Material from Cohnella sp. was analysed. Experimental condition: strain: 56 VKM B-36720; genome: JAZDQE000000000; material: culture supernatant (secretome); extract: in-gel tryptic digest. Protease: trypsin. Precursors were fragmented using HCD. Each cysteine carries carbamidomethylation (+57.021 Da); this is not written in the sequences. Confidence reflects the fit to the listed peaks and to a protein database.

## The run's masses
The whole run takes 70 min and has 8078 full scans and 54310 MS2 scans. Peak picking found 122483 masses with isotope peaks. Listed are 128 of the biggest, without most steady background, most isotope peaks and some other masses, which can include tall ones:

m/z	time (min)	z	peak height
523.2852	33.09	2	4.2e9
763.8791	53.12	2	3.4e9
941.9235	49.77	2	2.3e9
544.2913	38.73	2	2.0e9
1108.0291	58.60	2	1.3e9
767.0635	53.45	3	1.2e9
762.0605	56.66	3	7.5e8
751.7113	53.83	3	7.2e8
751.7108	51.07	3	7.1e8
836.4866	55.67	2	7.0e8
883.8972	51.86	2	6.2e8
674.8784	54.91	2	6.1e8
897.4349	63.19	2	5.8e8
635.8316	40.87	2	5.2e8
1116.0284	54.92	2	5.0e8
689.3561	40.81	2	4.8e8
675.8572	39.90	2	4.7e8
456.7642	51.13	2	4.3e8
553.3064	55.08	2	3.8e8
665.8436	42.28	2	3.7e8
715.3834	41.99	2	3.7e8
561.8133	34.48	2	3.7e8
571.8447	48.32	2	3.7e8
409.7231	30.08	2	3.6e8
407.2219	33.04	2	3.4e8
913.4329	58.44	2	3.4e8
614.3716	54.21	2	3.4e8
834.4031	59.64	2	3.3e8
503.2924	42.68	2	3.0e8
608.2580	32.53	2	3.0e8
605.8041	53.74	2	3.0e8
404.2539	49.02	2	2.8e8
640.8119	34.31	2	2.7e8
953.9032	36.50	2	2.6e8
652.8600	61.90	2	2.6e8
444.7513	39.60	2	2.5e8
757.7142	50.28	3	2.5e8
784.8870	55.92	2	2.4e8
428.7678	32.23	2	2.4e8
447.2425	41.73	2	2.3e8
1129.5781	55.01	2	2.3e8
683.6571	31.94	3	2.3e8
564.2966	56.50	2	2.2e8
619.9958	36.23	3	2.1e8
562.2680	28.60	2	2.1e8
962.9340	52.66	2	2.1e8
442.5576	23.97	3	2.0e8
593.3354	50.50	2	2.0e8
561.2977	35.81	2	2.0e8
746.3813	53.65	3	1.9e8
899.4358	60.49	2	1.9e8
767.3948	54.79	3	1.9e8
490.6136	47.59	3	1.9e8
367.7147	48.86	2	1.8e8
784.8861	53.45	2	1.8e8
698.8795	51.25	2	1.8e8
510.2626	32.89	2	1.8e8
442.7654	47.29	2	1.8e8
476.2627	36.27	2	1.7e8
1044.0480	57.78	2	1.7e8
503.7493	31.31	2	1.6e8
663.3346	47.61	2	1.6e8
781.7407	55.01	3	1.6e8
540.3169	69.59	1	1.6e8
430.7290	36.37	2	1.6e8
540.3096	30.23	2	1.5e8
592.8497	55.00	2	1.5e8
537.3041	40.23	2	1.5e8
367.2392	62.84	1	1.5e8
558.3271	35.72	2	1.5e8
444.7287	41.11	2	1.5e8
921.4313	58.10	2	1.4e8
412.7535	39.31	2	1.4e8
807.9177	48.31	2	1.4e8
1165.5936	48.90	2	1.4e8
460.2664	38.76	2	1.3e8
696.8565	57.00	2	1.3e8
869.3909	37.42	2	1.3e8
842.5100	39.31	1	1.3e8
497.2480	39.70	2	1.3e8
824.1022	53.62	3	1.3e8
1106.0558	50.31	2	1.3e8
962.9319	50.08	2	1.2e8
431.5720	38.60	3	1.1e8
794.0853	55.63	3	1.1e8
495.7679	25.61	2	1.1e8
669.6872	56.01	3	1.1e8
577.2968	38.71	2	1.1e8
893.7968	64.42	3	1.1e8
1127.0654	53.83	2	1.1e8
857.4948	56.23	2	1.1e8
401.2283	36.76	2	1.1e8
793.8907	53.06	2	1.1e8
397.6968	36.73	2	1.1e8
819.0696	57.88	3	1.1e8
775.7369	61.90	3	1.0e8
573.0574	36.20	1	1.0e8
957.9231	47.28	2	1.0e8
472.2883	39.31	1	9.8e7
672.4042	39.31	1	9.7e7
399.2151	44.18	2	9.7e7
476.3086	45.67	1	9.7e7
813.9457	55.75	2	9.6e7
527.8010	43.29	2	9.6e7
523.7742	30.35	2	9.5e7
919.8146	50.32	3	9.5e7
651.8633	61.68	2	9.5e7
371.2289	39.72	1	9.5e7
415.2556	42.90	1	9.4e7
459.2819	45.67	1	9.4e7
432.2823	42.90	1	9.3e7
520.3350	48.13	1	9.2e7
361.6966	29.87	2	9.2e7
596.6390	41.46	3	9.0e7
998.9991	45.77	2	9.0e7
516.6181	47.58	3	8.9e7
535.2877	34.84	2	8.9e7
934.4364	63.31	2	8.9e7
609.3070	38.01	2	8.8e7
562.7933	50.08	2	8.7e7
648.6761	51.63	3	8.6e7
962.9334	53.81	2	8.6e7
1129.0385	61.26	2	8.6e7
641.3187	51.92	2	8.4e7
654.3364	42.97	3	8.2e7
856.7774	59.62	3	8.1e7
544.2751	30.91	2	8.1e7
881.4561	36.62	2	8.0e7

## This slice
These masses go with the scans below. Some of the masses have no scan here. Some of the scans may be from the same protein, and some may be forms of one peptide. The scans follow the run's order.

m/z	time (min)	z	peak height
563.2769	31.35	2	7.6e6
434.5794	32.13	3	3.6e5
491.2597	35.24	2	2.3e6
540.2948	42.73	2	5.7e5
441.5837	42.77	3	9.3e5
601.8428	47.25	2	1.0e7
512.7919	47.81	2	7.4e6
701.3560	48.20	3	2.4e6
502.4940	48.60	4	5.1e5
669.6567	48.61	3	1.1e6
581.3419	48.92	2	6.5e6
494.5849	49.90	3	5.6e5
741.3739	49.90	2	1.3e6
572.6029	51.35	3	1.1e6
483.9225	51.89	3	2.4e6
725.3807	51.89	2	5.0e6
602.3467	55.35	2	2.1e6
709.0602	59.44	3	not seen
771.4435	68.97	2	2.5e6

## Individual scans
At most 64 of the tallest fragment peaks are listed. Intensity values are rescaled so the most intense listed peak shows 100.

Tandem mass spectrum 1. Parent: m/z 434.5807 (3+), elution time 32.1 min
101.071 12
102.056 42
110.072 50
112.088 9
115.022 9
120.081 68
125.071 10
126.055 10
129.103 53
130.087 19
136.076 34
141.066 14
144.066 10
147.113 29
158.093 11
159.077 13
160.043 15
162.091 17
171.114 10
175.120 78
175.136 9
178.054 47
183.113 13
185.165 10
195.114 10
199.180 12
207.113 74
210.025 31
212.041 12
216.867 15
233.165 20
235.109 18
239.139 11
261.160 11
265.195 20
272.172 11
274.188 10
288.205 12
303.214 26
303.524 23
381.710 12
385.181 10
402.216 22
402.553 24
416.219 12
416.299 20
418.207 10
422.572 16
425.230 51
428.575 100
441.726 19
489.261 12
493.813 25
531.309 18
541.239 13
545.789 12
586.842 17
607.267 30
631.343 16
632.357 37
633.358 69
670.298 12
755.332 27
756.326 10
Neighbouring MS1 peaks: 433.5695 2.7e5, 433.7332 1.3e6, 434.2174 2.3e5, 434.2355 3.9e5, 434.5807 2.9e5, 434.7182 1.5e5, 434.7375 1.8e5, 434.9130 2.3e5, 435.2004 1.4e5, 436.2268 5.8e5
Peak labels: a1 = 102.06; imm. R-17 = 112.09; y1-17 = 158.09; a2 = 159.08; y1 = 175.12; y4^2 = 265.20; y2 = 303.21; y3 = 416.30; p-18^3 = 428.58; y8^2 = 493.81; b5-18 = 541.24; y10^2 = 586.84; b7-18 = 755.33
Putative IDs:
#1 EGESRVDLLKR 0.99
Protein: L-lactate dehydrogenase (ldh, A0ABT6TG37, Cohnella hashimotonis)

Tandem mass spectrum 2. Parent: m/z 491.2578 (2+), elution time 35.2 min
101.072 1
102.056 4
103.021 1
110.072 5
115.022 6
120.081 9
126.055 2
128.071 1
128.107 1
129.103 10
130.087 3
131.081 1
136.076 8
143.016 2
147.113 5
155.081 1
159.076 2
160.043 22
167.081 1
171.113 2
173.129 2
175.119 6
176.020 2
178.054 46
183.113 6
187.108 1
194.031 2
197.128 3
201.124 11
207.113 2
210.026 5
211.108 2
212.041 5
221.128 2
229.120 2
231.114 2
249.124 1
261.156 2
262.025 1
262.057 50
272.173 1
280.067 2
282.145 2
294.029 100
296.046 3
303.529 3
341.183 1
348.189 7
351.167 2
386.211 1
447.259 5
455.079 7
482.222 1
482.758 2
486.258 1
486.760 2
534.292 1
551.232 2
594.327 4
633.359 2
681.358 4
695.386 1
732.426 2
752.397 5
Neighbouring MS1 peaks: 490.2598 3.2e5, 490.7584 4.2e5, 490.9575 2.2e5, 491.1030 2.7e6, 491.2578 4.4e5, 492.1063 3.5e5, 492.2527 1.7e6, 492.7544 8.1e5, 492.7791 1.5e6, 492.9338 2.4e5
Peak labels: a1 = 102.06; imm. F = 120.08; y1-18 = 129.10; y1-17 = 130.09; y1 = 147.11; a2 = 201.12; b2-18 = 211.11; b2 = 229.12; y2 = 261.16; b3-18 = 282.15; y6^2 = 341.18; y3 = 348.19; y4 = 447.26; y5 = 594.33; y6 = 681.36; y7 = 752.40
Putative IDs:
#1 EVASFVSNK selected as M+1 0.98
Protein: Lrp/AsnC family transcriptional regulator (KB449_06660, A0ABT6TFM0, Cohnella hashimotonis)

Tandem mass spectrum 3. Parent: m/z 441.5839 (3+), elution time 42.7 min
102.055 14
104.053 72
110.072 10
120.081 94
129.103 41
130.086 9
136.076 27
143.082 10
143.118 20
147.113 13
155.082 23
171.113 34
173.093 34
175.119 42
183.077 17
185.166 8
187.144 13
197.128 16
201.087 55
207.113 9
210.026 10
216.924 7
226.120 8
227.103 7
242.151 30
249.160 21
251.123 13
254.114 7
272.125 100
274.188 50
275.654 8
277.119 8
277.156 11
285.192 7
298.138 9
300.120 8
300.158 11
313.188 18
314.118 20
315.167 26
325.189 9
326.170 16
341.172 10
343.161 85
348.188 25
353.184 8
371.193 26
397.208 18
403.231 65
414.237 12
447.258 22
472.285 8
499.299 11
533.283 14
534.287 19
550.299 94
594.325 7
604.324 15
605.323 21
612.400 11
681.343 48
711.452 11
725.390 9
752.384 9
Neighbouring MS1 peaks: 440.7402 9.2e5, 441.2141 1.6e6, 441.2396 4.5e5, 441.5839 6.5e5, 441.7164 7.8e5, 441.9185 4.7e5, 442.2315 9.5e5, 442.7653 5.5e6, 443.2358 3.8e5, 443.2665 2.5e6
Peak labels: imm. E = 102.06; imm. F = 120.08; y1-18 = 129.10; y1-17 = 130.09; y1 = 147.11; a2 = 187.14; b2-18 = 197.13; y3 = 348.19; y4 = 447.26; b4 = 472.29; y5 = 594.33; y7 = 752.38
Putative IDs:
#1 TLKEVASFVSNK 0.99
Protein: Lrp/AsnC family transcriptional regulator (KB449_06660, A0ABT6TFM0, Cohnella hashimotonis)

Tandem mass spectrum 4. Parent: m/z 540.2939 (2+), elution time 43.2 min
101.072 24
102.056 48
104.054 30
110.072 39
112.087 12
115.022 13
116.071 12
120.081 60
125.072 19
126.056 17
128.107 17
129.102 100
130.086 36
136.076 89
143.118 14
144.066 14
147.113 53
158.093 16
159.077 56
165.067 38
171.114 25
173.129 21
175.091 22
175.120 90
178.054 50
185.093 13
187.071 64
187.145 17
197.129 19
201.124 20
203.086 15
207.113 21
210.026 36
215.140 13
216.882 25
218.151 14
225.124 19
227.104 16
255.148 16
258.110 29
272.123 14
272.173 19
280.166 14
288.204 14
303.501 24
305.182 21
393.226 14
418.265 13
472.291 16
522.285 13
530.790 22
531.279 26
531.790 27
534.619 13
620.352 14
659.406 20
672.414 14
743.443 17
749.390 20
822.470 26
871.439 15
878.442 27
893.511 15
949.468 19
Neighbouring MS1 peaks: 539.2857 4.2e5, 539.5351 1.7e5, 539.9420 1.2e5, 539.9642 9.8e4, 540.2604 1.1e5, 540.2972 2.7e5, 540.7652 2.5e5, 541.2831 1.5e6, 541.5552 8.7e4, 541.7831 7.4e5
Peak labels: imm. Q = 101.07; y1-18 = 129.10; y1-17 = 130.09; imm. Y = 136.08; y1 = 147.11; a2 = 159.08; b2 = 187.07; y2-17 = 201.12; y2 = 218.15; b3 = 258.11; y3 = 305.18; y4 = 418.27; p-18^2 = 531.28; y6 = 659.41; y7 = 822.47; y8 = 893.51
Putative IDs:
#1 DAAYQIISAK 0.95
Protein: L-lactate dehydrogenase (ldh, A0ABT6TG37, Cohnella hashimotonis)

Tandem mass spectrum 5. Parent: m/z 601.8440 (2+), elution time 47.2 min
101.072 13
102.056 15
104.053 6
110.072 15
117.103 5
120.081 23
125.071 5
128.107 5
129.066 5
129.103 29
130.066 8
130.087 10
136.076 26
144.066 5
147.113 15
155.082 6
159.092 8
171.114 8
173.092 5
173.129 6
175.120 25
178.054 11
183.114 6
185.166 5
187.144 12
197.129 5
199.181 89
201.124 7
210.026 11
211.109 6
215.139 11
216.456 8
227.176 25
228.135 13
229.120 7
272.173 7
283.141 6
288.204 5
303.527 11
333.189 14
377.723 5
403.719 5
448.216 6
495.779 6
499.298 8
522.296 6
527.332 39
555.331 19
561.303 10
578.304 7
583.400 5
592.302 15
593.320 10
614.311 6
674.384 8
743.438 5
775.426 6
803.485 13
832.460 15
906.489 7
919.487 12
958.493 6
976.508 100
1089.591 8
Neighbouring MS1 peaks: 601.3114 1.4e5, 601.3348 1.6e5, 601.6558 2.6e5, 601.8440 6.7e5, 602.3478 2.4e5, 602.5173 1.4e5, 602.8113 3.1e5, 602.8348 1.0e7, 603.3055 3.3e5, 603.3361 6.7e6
Peak labels: int(IG) = 171.11; y1 = 175.12; int(TL-28) = 187.14; int(TL-18) = 197.13; a2 = 199.18; int(LD-28) = 201.12; int(TL) = 215.14; b2 = 227.18; int(LD) = 229.12; y3 = 333.19; y4 = 448.22; y5 = 561.30; y6 = 674.38; y7 = 775.43; y8 = 832.46; y9 = 919.49; y10-18 = 958.49; y10 = 976.51; y11 = 1089.59
Putative IDs:
#1 IIGSGTLLDSAR 0.99
Protein: L-lactate dehydrogenase (ldh, A0ABT6TG37, Cohnella hashimotonis)

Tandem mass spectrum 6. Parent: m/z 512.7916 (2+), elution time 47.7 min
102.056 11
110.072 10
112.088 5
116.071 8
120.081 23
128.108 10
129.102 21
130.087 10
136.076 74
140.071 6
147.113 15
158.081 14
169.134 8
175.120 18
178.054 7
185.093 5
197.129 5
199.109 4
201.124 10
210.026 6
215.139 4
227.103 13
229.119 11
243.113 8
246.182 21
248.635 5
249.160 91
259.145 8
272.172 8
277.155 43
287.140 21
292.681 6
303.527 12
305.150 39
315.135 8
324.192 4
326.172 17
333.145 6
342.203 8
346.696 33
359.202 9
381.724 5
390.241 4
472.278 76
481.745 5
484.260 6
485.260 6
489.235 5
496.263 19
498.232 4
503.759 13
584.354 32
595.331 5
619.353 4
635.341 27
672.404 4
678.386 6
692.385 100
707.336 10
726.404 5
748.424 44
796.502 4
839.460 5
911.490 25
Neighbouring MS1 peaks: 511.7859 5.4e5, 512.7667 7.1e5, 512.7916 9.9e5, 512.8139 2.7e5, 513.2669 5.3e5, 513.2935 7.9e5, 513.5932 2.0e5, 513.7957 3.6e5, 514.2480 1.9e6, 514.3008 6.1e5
Peak labels: imm. E = 102.06; y1-18 = 129.10; y1-17 = 130.09; imm. Y = 136.08; y1 = 147.11; int(PE-28) = 199.11; int(EV-28) = 201.12; int(PE) = 227.10; int(EV) = 229.12; y2 = 246.18; a2 = 249.16; b2-18 = 259.15; b2 = 277.16; int(PEV) = 326.17; b3 = 390.24; y4 = 472.28; int(YPEV) = 489.24; y5 = 635.34; y6 = 748.42; y7 = 911.49
Putative IDs:
#1 IYLYPEVK 0.99
Protein: Lrp/AsnC family transcriptional regulator (KB449_06660, A0ABT6TFM0, Cohnella hashimotonis)

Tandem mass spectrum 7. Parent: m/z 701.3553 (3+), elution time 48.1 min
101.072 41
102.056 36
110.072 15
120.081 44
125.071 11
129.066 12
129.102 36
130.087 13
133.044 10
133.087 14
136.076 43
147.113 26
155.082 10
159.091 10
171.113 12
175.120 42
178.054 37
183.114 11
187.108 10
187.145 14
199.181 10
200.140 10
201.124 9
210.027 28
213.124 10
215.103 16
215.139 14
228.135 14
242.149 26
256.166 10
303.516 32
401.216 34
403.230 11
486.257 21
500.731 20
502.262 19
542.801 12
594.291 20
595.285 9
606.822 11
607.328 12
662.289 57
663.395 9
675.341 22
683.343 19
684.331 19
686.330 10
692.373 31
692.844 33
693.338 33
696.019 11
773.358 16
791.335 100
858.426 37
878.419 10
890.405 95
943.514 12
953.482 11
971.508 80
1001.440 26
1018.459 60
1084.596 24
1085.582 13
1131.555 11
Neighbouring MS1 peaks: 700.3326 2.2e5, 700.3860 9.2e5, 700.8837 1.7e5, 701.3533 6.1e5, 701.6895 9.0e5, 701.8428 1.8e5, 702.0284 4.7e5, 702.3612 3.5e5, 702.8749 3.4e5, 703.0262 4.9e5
Peak labels: imm. Q = 101.07; imm. E = 102.06; imm. C(cam) = 133.04; y1 = 175.12; int(VT-18) = 183.11; a2 = 187.11; int(QV-28) = 200.14; int(VT) = 201.12; b2 = 215.10; int(QV) = 228.14; int(IQ) = 242.15; y3 = 401.22; b9^2 = 486.26; y8-18^2 = 500.73; y4 = 502.26; b10^2 = 542.80; b11^2 = 606.82; b11^2 13C = 607.33; y5 = 662.29; b6 = 686.33; y6 = 791.34; b8 = 858.43; y7 = 890.41; a9 = 943.51; b9-18 = 953.48; b9 = 971.51; y8-17 = 1001.44; y8 = 1018.46; b10 = 1084.60; y9 = 1131.56
Putative IDs:
#1 VDDEKVTALIQVECTPER 0.99
Protein: Lrp/AsnC family transcriptional regulator (KB449_06660, A0ABT6TFM0, Cohnella hashimotonis)

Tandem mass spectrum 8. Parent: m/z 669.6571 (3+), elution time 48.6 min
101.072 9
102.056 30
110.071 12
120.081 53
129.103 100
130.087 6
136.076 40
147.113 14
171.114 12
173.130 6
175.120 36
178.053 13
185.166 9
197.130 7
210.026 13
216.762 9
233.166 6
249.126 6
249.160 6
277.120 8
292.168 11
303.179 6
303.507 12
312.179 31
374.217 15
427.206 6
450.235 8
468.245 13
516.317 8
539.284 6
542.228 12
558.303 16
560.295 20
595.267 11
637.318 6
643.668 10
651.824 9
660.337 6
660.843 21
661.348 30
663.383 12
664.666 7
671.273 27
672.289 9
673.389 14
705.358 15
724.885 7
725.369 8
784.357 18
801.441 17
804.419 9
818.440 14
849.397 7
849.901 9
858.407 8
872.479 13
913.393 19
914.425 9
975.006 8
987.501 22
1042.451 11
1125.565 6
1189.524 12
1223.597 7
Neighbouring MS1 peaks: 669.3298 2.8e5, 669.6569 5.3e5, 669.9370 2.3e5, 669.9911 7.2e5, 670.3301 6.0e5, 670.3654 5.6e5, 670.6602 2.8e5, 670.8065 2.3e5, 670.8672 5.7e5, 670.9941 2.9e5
Peak labels: imm. Q = 101.07; imm. E = 102.06; imm. H = 110.07; imm. F = 120.08; imm. Y = 136.08; y1 = 175.12; b2 = 292.17; y2 = 312.18; y3 = 427.21; y4 = 542.23; y9^2 = 595.27; b11-17^2 = 660.34; y5 = 671.27; b6 = 705.36; y6 = 784.36; b7 = 818.44; y14-18^2 = 849.40; y14-18^2 13C = 849.90; y14^2 = 858.41; y7 = 913.39; y8 = 1042.45; y9 = 1189.52; b10 = 1223.60
Putative IDs:
#1 YKQDGIIFEEIEDDHR 0.99
Protein: a variant or close relative of Lrp/AsnC family transcriptional regulator (KB449_06660, A0ABT6TFM0, Cohnella hashimotonis)

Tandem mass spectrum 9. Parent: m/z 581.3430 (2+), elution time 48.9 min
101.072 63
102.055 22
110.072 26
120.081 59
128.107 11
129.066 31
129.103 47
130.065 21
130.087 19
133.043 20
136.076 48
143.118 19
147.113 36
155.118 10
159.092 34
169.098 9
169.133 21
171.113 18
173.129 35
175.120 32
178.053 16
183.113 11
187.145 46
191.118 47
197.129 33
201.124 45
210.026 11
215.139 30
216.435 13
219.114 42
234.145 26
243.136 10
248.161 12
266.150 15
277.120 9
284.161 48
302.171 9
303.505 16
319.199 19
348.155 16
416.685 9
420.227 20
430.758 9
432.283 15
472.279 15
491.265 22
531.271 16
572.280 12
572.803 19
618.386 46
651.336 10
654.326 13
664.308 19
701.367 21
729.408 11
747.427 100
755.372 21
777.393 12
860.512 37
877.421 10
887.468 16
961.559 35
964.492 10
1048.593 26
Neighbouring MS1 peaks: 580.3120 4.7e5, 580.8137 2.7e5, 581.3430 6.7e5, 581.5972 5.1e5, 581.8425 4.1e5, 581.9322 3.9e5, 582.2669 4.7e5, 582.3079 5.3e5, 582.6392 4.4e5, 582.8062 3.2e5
Peak labels: imm. E = 102.06; y1-18 = 129.10; y1-17 = 130.09; y1 = 147.11; a2 = 173.13; b2-18 = 183.11; b2 = 201.12; y2 = 248.16; b3-18 = 284.16; b3 = 302.17; y3 = 319.20; y8^2 = 430.76; y4 = 432.28; y9-18^2 = 472.28; y6 = 618.39; y7 = 747.43; y8 = 860.51; y9 = 961.56; y10 = 1048.59
Putative IDs:
#1 LSTIESVIATK 0.99
Protein: Lrp/AsnC family transcriptional regulator (KB449_06660, A0ABT6TFM0, Cohnella hashimotonis)

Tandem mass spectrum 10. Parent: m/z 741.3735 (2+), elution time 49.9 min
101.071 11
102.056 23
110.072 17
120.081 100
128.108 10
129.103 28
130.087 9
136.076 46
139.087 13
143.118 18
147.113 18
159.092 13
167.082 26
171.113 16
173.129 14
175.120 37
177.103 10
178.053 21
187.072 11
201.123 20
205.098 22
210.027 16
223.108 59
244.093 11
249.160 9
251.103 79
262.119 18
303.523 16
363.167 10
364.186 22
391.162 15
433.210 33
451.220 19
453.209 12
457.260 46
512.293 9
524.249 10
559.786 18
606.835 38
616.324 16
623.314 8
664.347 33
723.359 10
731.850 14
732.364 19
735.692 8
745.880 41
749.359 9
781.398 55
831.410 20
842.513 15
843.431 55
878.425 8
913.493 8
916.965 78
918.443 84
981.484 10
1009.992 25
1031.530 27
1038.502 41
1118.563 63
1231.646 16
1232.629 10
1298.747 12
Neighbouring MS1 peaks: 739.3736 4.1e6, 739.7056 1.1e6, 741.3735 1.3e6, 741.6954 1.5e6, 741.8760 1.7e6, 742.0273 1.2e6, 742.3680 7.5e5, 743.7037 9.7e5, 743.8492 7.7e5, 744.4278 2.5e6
Peak labels: imm. H = 110.07; imm. Y = 136.08; imm. W = 159.09; y1 = 175.12; a2 = 223.11; b2 = 251.10; b3 = 364.19; b4-18 = 433.21; b4 = 451.22; y4 = 512.29; y9^2 = 559.79; y10^2 = 616.32; p-18^2 = 732.36; y6 = 831.41; y7 = 918.44; y8 = 1031.53; y9 = 1118.56; y10 = 1231.65
Putative IDs:
#1 SYLSLSTW[Dioxidation]SLHR 0.85
#2 none of these 0.15
Protein: TIM barrel protein (KB449_17765, A0ABT6TJ21, Cohnella hashimotonis)

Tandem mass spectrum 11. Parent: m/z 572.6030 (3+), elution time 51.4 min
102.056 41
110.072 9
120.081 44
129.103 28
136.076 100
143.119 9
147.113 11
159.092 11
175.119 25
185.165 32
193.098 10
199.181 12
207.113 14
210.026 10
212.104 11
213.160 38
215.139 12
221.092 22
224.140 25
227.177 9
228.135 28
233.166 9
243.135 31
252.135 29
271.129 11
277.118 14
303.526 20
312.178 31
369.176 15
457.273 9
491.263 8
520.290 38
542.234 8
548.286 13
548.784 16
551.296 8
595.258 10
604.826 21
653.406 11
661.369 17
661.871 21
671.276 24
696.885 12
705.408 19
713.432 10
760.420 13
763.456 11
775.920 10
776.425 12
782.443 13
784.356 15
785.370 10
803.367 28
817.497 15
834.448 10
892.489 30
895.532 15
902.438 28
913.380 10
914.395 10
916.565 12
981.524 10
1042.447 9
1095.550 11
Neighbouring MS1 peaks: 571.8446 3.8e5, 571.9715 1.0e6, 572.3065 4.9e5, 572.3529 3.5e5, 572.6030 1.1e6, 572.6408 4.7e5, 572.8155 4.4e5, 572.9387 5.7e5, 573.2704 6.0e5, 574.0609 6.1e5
Against scan 8, the neutral mass is about 291.16 Da lighter. Recurring here: that scan's y1, y2, y4, y5, y6, y8 and y9^2.
Peak labels: imm. E = 102.06; imm. H = 110.07; imm. F = 120.08; y1 = 175.12; y2 = 312.18; y4 = 542.23; y9^2 = 595.26; y5 = 671.28; y6 = 784.36; y8 = 1042.45
Putative IDs:
#1 QDGIIFEEIEDDHR 0.99
Protein: a variant or close relative of Lrp/AsnC family transcriptional regulator (KB449_06660, A0ABT6TFM0, Cohnella hashimotonis)

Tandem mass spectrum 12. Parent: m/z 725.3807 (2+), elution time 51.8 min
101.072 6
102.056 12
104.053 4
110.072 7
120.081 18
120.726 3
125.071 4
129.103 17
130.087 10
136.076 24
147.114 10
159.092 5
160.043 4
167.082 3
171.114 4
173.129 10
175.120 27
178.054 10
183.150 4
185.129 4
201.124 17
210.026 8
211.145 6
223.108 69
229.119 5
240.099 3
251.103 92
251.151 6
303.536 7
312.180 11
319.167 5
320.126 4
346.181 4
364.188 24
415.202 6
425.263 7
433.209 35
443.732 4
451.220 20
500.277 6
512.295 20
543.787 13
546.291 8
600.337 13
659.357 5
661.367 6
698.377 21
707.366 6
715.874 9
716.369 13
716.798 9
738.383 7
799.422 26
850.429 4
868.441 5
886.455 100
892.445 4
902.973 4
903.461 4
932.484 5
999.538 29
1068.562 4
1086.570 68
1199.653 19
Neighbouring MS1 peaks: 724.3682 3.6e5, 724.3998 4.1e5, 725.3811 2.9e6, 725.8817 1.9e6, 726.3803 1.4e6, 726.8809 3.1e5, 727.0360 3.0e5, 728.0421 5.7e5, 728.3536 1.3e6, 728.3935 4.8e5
Against scan 10, the neutral mass is about 31.99 Da lighter. Shared peaks include that scan's b2, b3, b4, y1 and y4. Shifted by that mass, divided by the ion's charge: scan 10's y6 to 799.42, y7 to 886.46, y8 to 999.54, y9 to 1086.57, y9^2 to 543.79.
Peak labels: imm. H = 110.07; imm. Y = 136.08; imm. W = 159.09; int(LS-28) = 173.13; y1 = 175.12; int(LS) = 201.12; a2 = 223.11; b2 = 251.10; int(LH) = 251.15; y2 = 312.18; b3-18 = 346.18; b3 = 364.19; y3 = 425.26; b4-18 = 433.21; y7^2 = 443.73; b4 = 451.22; y8^2 = 500.28; y4 = 512.30; y9^2 = 543.79; b5-18 = 546.29; y10^2 = 600.34; y5 = 698.38; p-18^2 = 716.37; y6 = 799.42; y7-18 = 868.44; y7 = 886.46; y8 = 999.54; y9-18 = 1068.56; y9 = 1086.57; y10 = 1199.65
Putative IDs:
#1 SYLSLSTWSLHR 0.99
Protein: TIM barrel protein (KB449_17765, A0ABT6TJ21, Cohnella hashimotonis)

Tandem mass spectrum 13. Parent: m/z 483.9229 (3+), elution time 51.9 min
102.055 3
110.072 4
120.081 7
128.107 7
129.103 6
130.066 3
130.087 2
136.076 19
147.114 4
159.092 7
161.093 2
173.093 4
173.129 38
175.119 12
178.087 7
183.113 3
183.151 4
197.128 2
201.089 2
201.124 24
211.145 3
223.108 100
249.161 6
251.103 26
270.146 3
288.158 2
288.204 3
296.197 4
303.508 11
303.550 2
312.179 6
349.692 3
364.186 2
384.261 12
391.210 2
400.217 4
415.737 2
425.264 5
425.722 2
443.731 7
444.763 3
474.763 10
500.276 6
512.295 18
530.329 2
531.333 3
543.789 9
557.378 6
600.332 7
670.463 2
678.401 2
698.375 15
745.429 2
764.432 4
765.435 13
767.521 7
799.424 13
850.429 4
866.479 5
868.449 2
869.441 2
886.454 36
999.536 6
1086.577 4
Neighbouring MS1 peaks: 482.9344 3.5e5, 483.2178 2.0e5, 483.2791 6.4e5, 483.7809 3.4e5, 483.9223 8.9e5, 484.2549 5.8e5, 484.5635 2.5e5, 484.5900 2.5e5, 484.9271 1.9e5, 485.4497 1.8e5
The same neutral mass as scan 12, in a different charge state and at about the same time. The peaks in common include that scan's y6, y7, y7^2, y8, y8^2, y9, y9^2 and y10^2.
Peak labels: imm. H = 110.07; imm. Y = 136.08; imm. W = 159.09; int(LS-28) = 173.13; y1 = 175.12; int(LS-18) = 183.11; int(LS) = 201.12; a2 = 223.11; b2 = 251.10; int(SLS-18) = 270.15; int(SLS) = 288.16; y2 = 312.18; y5^2 = 349.69; b3 = 364.19; y6-18^2 = 391.21; y6^2 = 400.22; y3 = 425.26; y7^2 = 443.73; y8^2 = 500.28; y4 = 512.30; y9^2 = 543.79; y10^2 = 600.33; y5 = 698.38; y6 = 799.42; y7-18 = 868.45; y7 = 886.45; y8 = 999.54; y9 = 1086.58
Putative IDs:
#1 SYLSLSTWSLHR 0.99
Protein: TIM barrel protein (KB449_17765, A0ABT6TJ21, Cohnella hashimotonis)

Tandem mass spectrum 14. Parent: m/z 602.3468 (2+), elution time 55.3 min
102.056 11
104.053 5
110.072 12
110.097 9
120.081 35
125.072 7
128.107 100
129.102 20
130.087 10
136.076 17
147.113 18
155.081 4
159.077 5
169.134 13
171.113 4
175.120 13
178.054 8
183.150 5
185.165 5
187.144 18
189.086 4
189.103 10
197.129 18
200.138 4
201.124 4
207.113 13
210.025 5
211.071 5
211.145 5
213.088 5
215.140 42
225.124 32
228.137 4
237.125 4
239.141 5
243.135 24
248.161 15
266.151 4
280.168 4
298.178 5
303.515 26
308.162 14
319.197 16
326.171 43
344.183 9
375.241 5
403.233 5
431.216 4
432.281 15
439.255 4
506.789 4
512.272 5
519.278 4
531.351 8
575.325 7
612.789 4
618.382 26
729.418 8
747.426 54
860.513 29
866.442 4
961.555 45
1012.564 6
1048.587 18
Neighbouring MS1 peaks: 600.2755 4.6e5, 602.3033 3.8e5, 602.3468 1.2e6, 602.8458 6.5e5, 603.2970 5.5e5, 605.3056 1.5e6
Relative to scan 9, this peptide measures about 42.01 Da heavier. The peaks in common include that scan's y2, y3, y4, y6, y7, y8, y9 and y10. Shifted by that mass: scan 9's b2 to 243.14, b3 to 344.18.
Peak labels: imm. E = 102.06; a1 = 128.11; y1-18 = 129.10; y1-17 = 130.09; y1 = 147.11; int(ST) = 189.09; a2 = 215.14; b2-18 = 225.12; b2 = 243.14; y2 = 248.16; y3 = 319.20; b3-18 = 326.17; b3 = 344.18; int(STIE) = 431.22; y4 = 432.28; b4-18 = 439.26; y5 = 531.35; y6 = 618.38; y7-18 = 729.42; y7 = 747.43; y8 = 860.51; y9 = 961.56; y10 = 1048.59
Putative IDs:
#1 [Acetyl]-LSTIESVIATK 0.85
#2 none of these 0.15
Protein: Lrp/AsnC family transcriptional regulator (KB449_06660, A0ABT6TFM0, Cohnella hashimotonis)

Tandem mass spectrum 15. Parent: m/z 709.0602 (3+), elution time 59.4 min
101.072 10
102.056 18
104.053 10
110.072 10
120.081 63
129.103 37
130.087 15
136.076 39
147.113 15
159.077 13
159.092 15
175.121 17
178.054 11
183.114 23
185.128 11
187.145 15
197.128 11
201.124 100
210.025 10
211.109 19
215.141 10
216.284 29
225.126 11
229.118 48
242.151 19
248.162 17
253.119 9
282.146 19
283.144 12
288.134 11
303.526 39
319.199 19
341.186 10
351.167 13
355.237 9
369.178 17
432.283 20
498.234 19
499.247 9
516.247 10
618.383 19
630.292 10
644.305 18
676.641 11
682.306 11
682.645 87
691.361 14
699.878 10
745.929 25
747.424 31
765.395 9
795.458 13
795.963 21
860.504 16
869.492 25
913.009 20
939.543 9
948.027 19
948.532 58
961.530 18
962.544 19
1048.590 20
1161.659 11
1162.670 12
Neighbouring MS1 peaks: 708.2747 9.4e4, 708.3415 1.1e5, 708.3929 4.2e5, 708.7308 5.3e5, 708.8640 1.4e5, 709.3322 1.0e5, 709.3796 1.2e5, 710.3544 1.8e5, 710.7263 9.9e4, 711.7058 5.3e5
Peak labels: a1 = 102.06; imm. F = 120.08; y1-18 = 129.10; y1-17 = 130.09; y1 = 147.11; int(AS) = 159.08; int(IA) = 185.13; int(TI-28) = 187.15; int(TI-18) = 197.13; a2 = 201.12; b2-18 = 211.11; int(TI) = 215.14; b2 = 229.12; y2 = 248.16; b3-18 = 282.15; y3 = 319.20; b4-18 = 369.18; y4 = 432.28; b5-18 = 516.25; y6 = 618.38; y14^2 = 745.93; y7 = 747.42; y15^2 = 795.46; y15^2 13C = 795.96; y8 = 860.50; y18^2 = 948.03; y18^2 13C = 948.53; y10 = 1048.59; y11 = 1161.66; y11 13C = 1162.67
Putative IDs:
#1 EVASFVSNKLSTIESVIATK selected as M+2 0.85
#2 EVASFVSN[Deamidated]KLSTIESVIATK selected as M+1 0.10
Deamidation and a 13C precursor both add about 1 Da.
Protein: Lrp/AsnC family transcriptional regulator (KB449_06660, A0ABT6TFM0, Cohnella hashimotonis)

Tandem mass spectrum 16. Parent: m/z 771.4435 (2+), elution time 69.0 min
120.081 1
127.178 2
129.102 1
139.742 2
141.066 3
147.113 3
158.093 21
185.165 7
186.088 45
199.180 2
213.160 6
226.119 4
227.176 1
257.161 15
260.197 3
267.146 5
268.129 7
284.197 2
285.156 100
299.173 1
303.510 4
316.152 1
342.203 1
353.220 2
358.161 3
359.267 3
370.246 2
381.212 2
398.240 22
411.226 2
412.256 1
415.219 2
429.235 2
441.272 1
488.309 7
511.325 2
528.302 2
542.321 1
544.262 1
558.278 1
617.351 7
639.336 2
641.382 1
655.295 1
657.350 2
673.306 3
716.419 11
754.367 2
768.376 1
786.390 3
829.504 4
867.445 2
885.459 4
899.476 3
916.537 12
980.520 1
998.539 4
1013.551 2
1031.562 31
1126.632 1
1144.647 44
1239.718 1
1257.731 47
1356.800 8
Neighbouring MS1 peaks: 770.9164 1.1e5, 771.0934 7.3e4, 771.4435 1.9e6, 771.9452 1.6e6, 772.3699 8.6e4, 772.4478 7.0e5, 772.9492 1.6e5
Peak labels: y1-18 = 129.10; y1 = 147.11; a2 = 158.09; int(VI-28) = 185.17; b2 = 186.09; int(II-28) = 199.18; int(VI) = 213.16; int(II) = 227.18; a3 = 257.16; y2 = 260.20; b3-18 = 267.15; b3-17 = 268.13; int(AVI) = 284.20; b3 = 285.16; int(IDS) = 316.15; int(IID) = 342.20; int(VEE) = 358.16; y3 = 359.27; a4 = 370.25; b4-17 = 381.21; b4 = 398.24; int(DSIV) = 415.22; int(IIDS) = 429.24; int(VIID) = 441.27; y4 = 488.31; b5 = 511.33; y5 = 617.35; y6 = 716.42; y7 = 829.50; y8 = 916.54; y9-18 = 1013.55; y9 = 1031.56; y10-18 = 1126.63; y10 = 1144.65; y11-18 = 1239.72; y11 = 1257.73; y12 = 1356.80
Putative IDs:
#1 NAVIIDSIVEEVLK 0.99
Protein: L-lactate dehydrogenase (ldh, A0ABT6TG37, Cohnella hashimotonis)

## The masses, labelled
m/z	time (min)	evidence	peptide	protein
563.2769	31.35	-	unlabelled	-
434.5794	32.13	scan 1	EGESRVDLLKR	ldh
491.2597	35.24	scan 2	EVASFVSNK selected as M+1	Lrp/AsnC family transcriptional regulator (A0ABT6TFM0)
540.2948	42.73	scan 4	DAAYQIISAK	ldh
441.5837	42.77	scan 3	TLKEVASFVSNK	Lrp/AsnC family transcriptional regulator (A0ABT6TFM0)
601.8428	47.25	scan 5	IIGSGTLLDSAR	ldh
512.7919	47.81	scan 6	IYLYPEVK	Lrp/AsnC family transcriptional regulator (A0ABT6TFM0)
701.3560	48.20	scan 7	VDDEKVTALIQVECTPER	Lrp/AsnC family transcriptional regulator (A0ABT6TFM0)
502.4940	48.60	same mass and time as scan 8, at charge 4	YKQDGIIFEEIEDDHR	a variant or close relative of Lrp/AsnC family transcriptional regulator (A0ABT6TFM0)
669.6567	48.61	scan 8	YKQDGIIFEEIEDDHR	a variant or close relative of Lrp/AsnC family transcriptional regulator (A0ABT6TFM0)
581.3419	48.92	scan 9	LSTIESVIATK	Lrp/AsnC family transcriptional regulator (A0ABT6TFM0)
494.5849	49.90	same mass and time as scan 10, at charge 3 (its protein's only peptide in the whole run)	SYLSLSTW[Dioxidation]SLHR	TIM barrel protein (A0ABT6TJ21) (rests on one peptide)
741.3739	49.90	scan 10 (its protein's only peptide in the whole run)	SYLSLSTW[Dioxidation]SLHR	TIM barrel protein (A0ABT6TJ21) (rests on one peptide)
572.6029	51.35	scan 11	QDGIIFEEIEDDHR	a variant or close relative of Lrp/AsnC family transcriptional regulator (A0ABT6TFM0)
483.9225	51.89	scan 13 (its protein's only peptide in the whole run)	SYLSLSTWSLHR	TIM barrel protein (A0ABT6TJ21) (rests on one peptide)
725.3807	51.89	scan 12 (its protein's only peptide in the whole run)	SYLSLSTWSLHR	TIM barrel protein (A0ABT6TJ21) (rests on one peptide)
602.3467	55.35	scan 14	[Acetyl]-LSTIESVIATK	Lrp/AsnC family transcriptional regulator (A0ABT6TFM0)
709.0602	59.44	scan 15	EVASFVSNKLSTIESVIATK selected as M+2	Lrp/AsnC family transcriptional regulator (A0ABT6TFM0)
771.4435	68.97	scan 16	NAVIIDSIVEEVLK	ldh

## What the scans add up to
- Scans 1, 4, 5 and 16: 4 peptides of L-lactate dehydrogenase (ldh, A0ABT6TG37, Cohnella hashimotonis). These scans cover residues 84-108, 140-151 and 209-218 of its 304 residues.
- Scans 2, 3, 6, 7, 8, 9, 11, 14 and 15: 8 peptides of Lrp/AsnC family transcriptional regulator (KB449_06660, A0ABT6TFM0, Cohnella hashimotonis) or of its close relatives.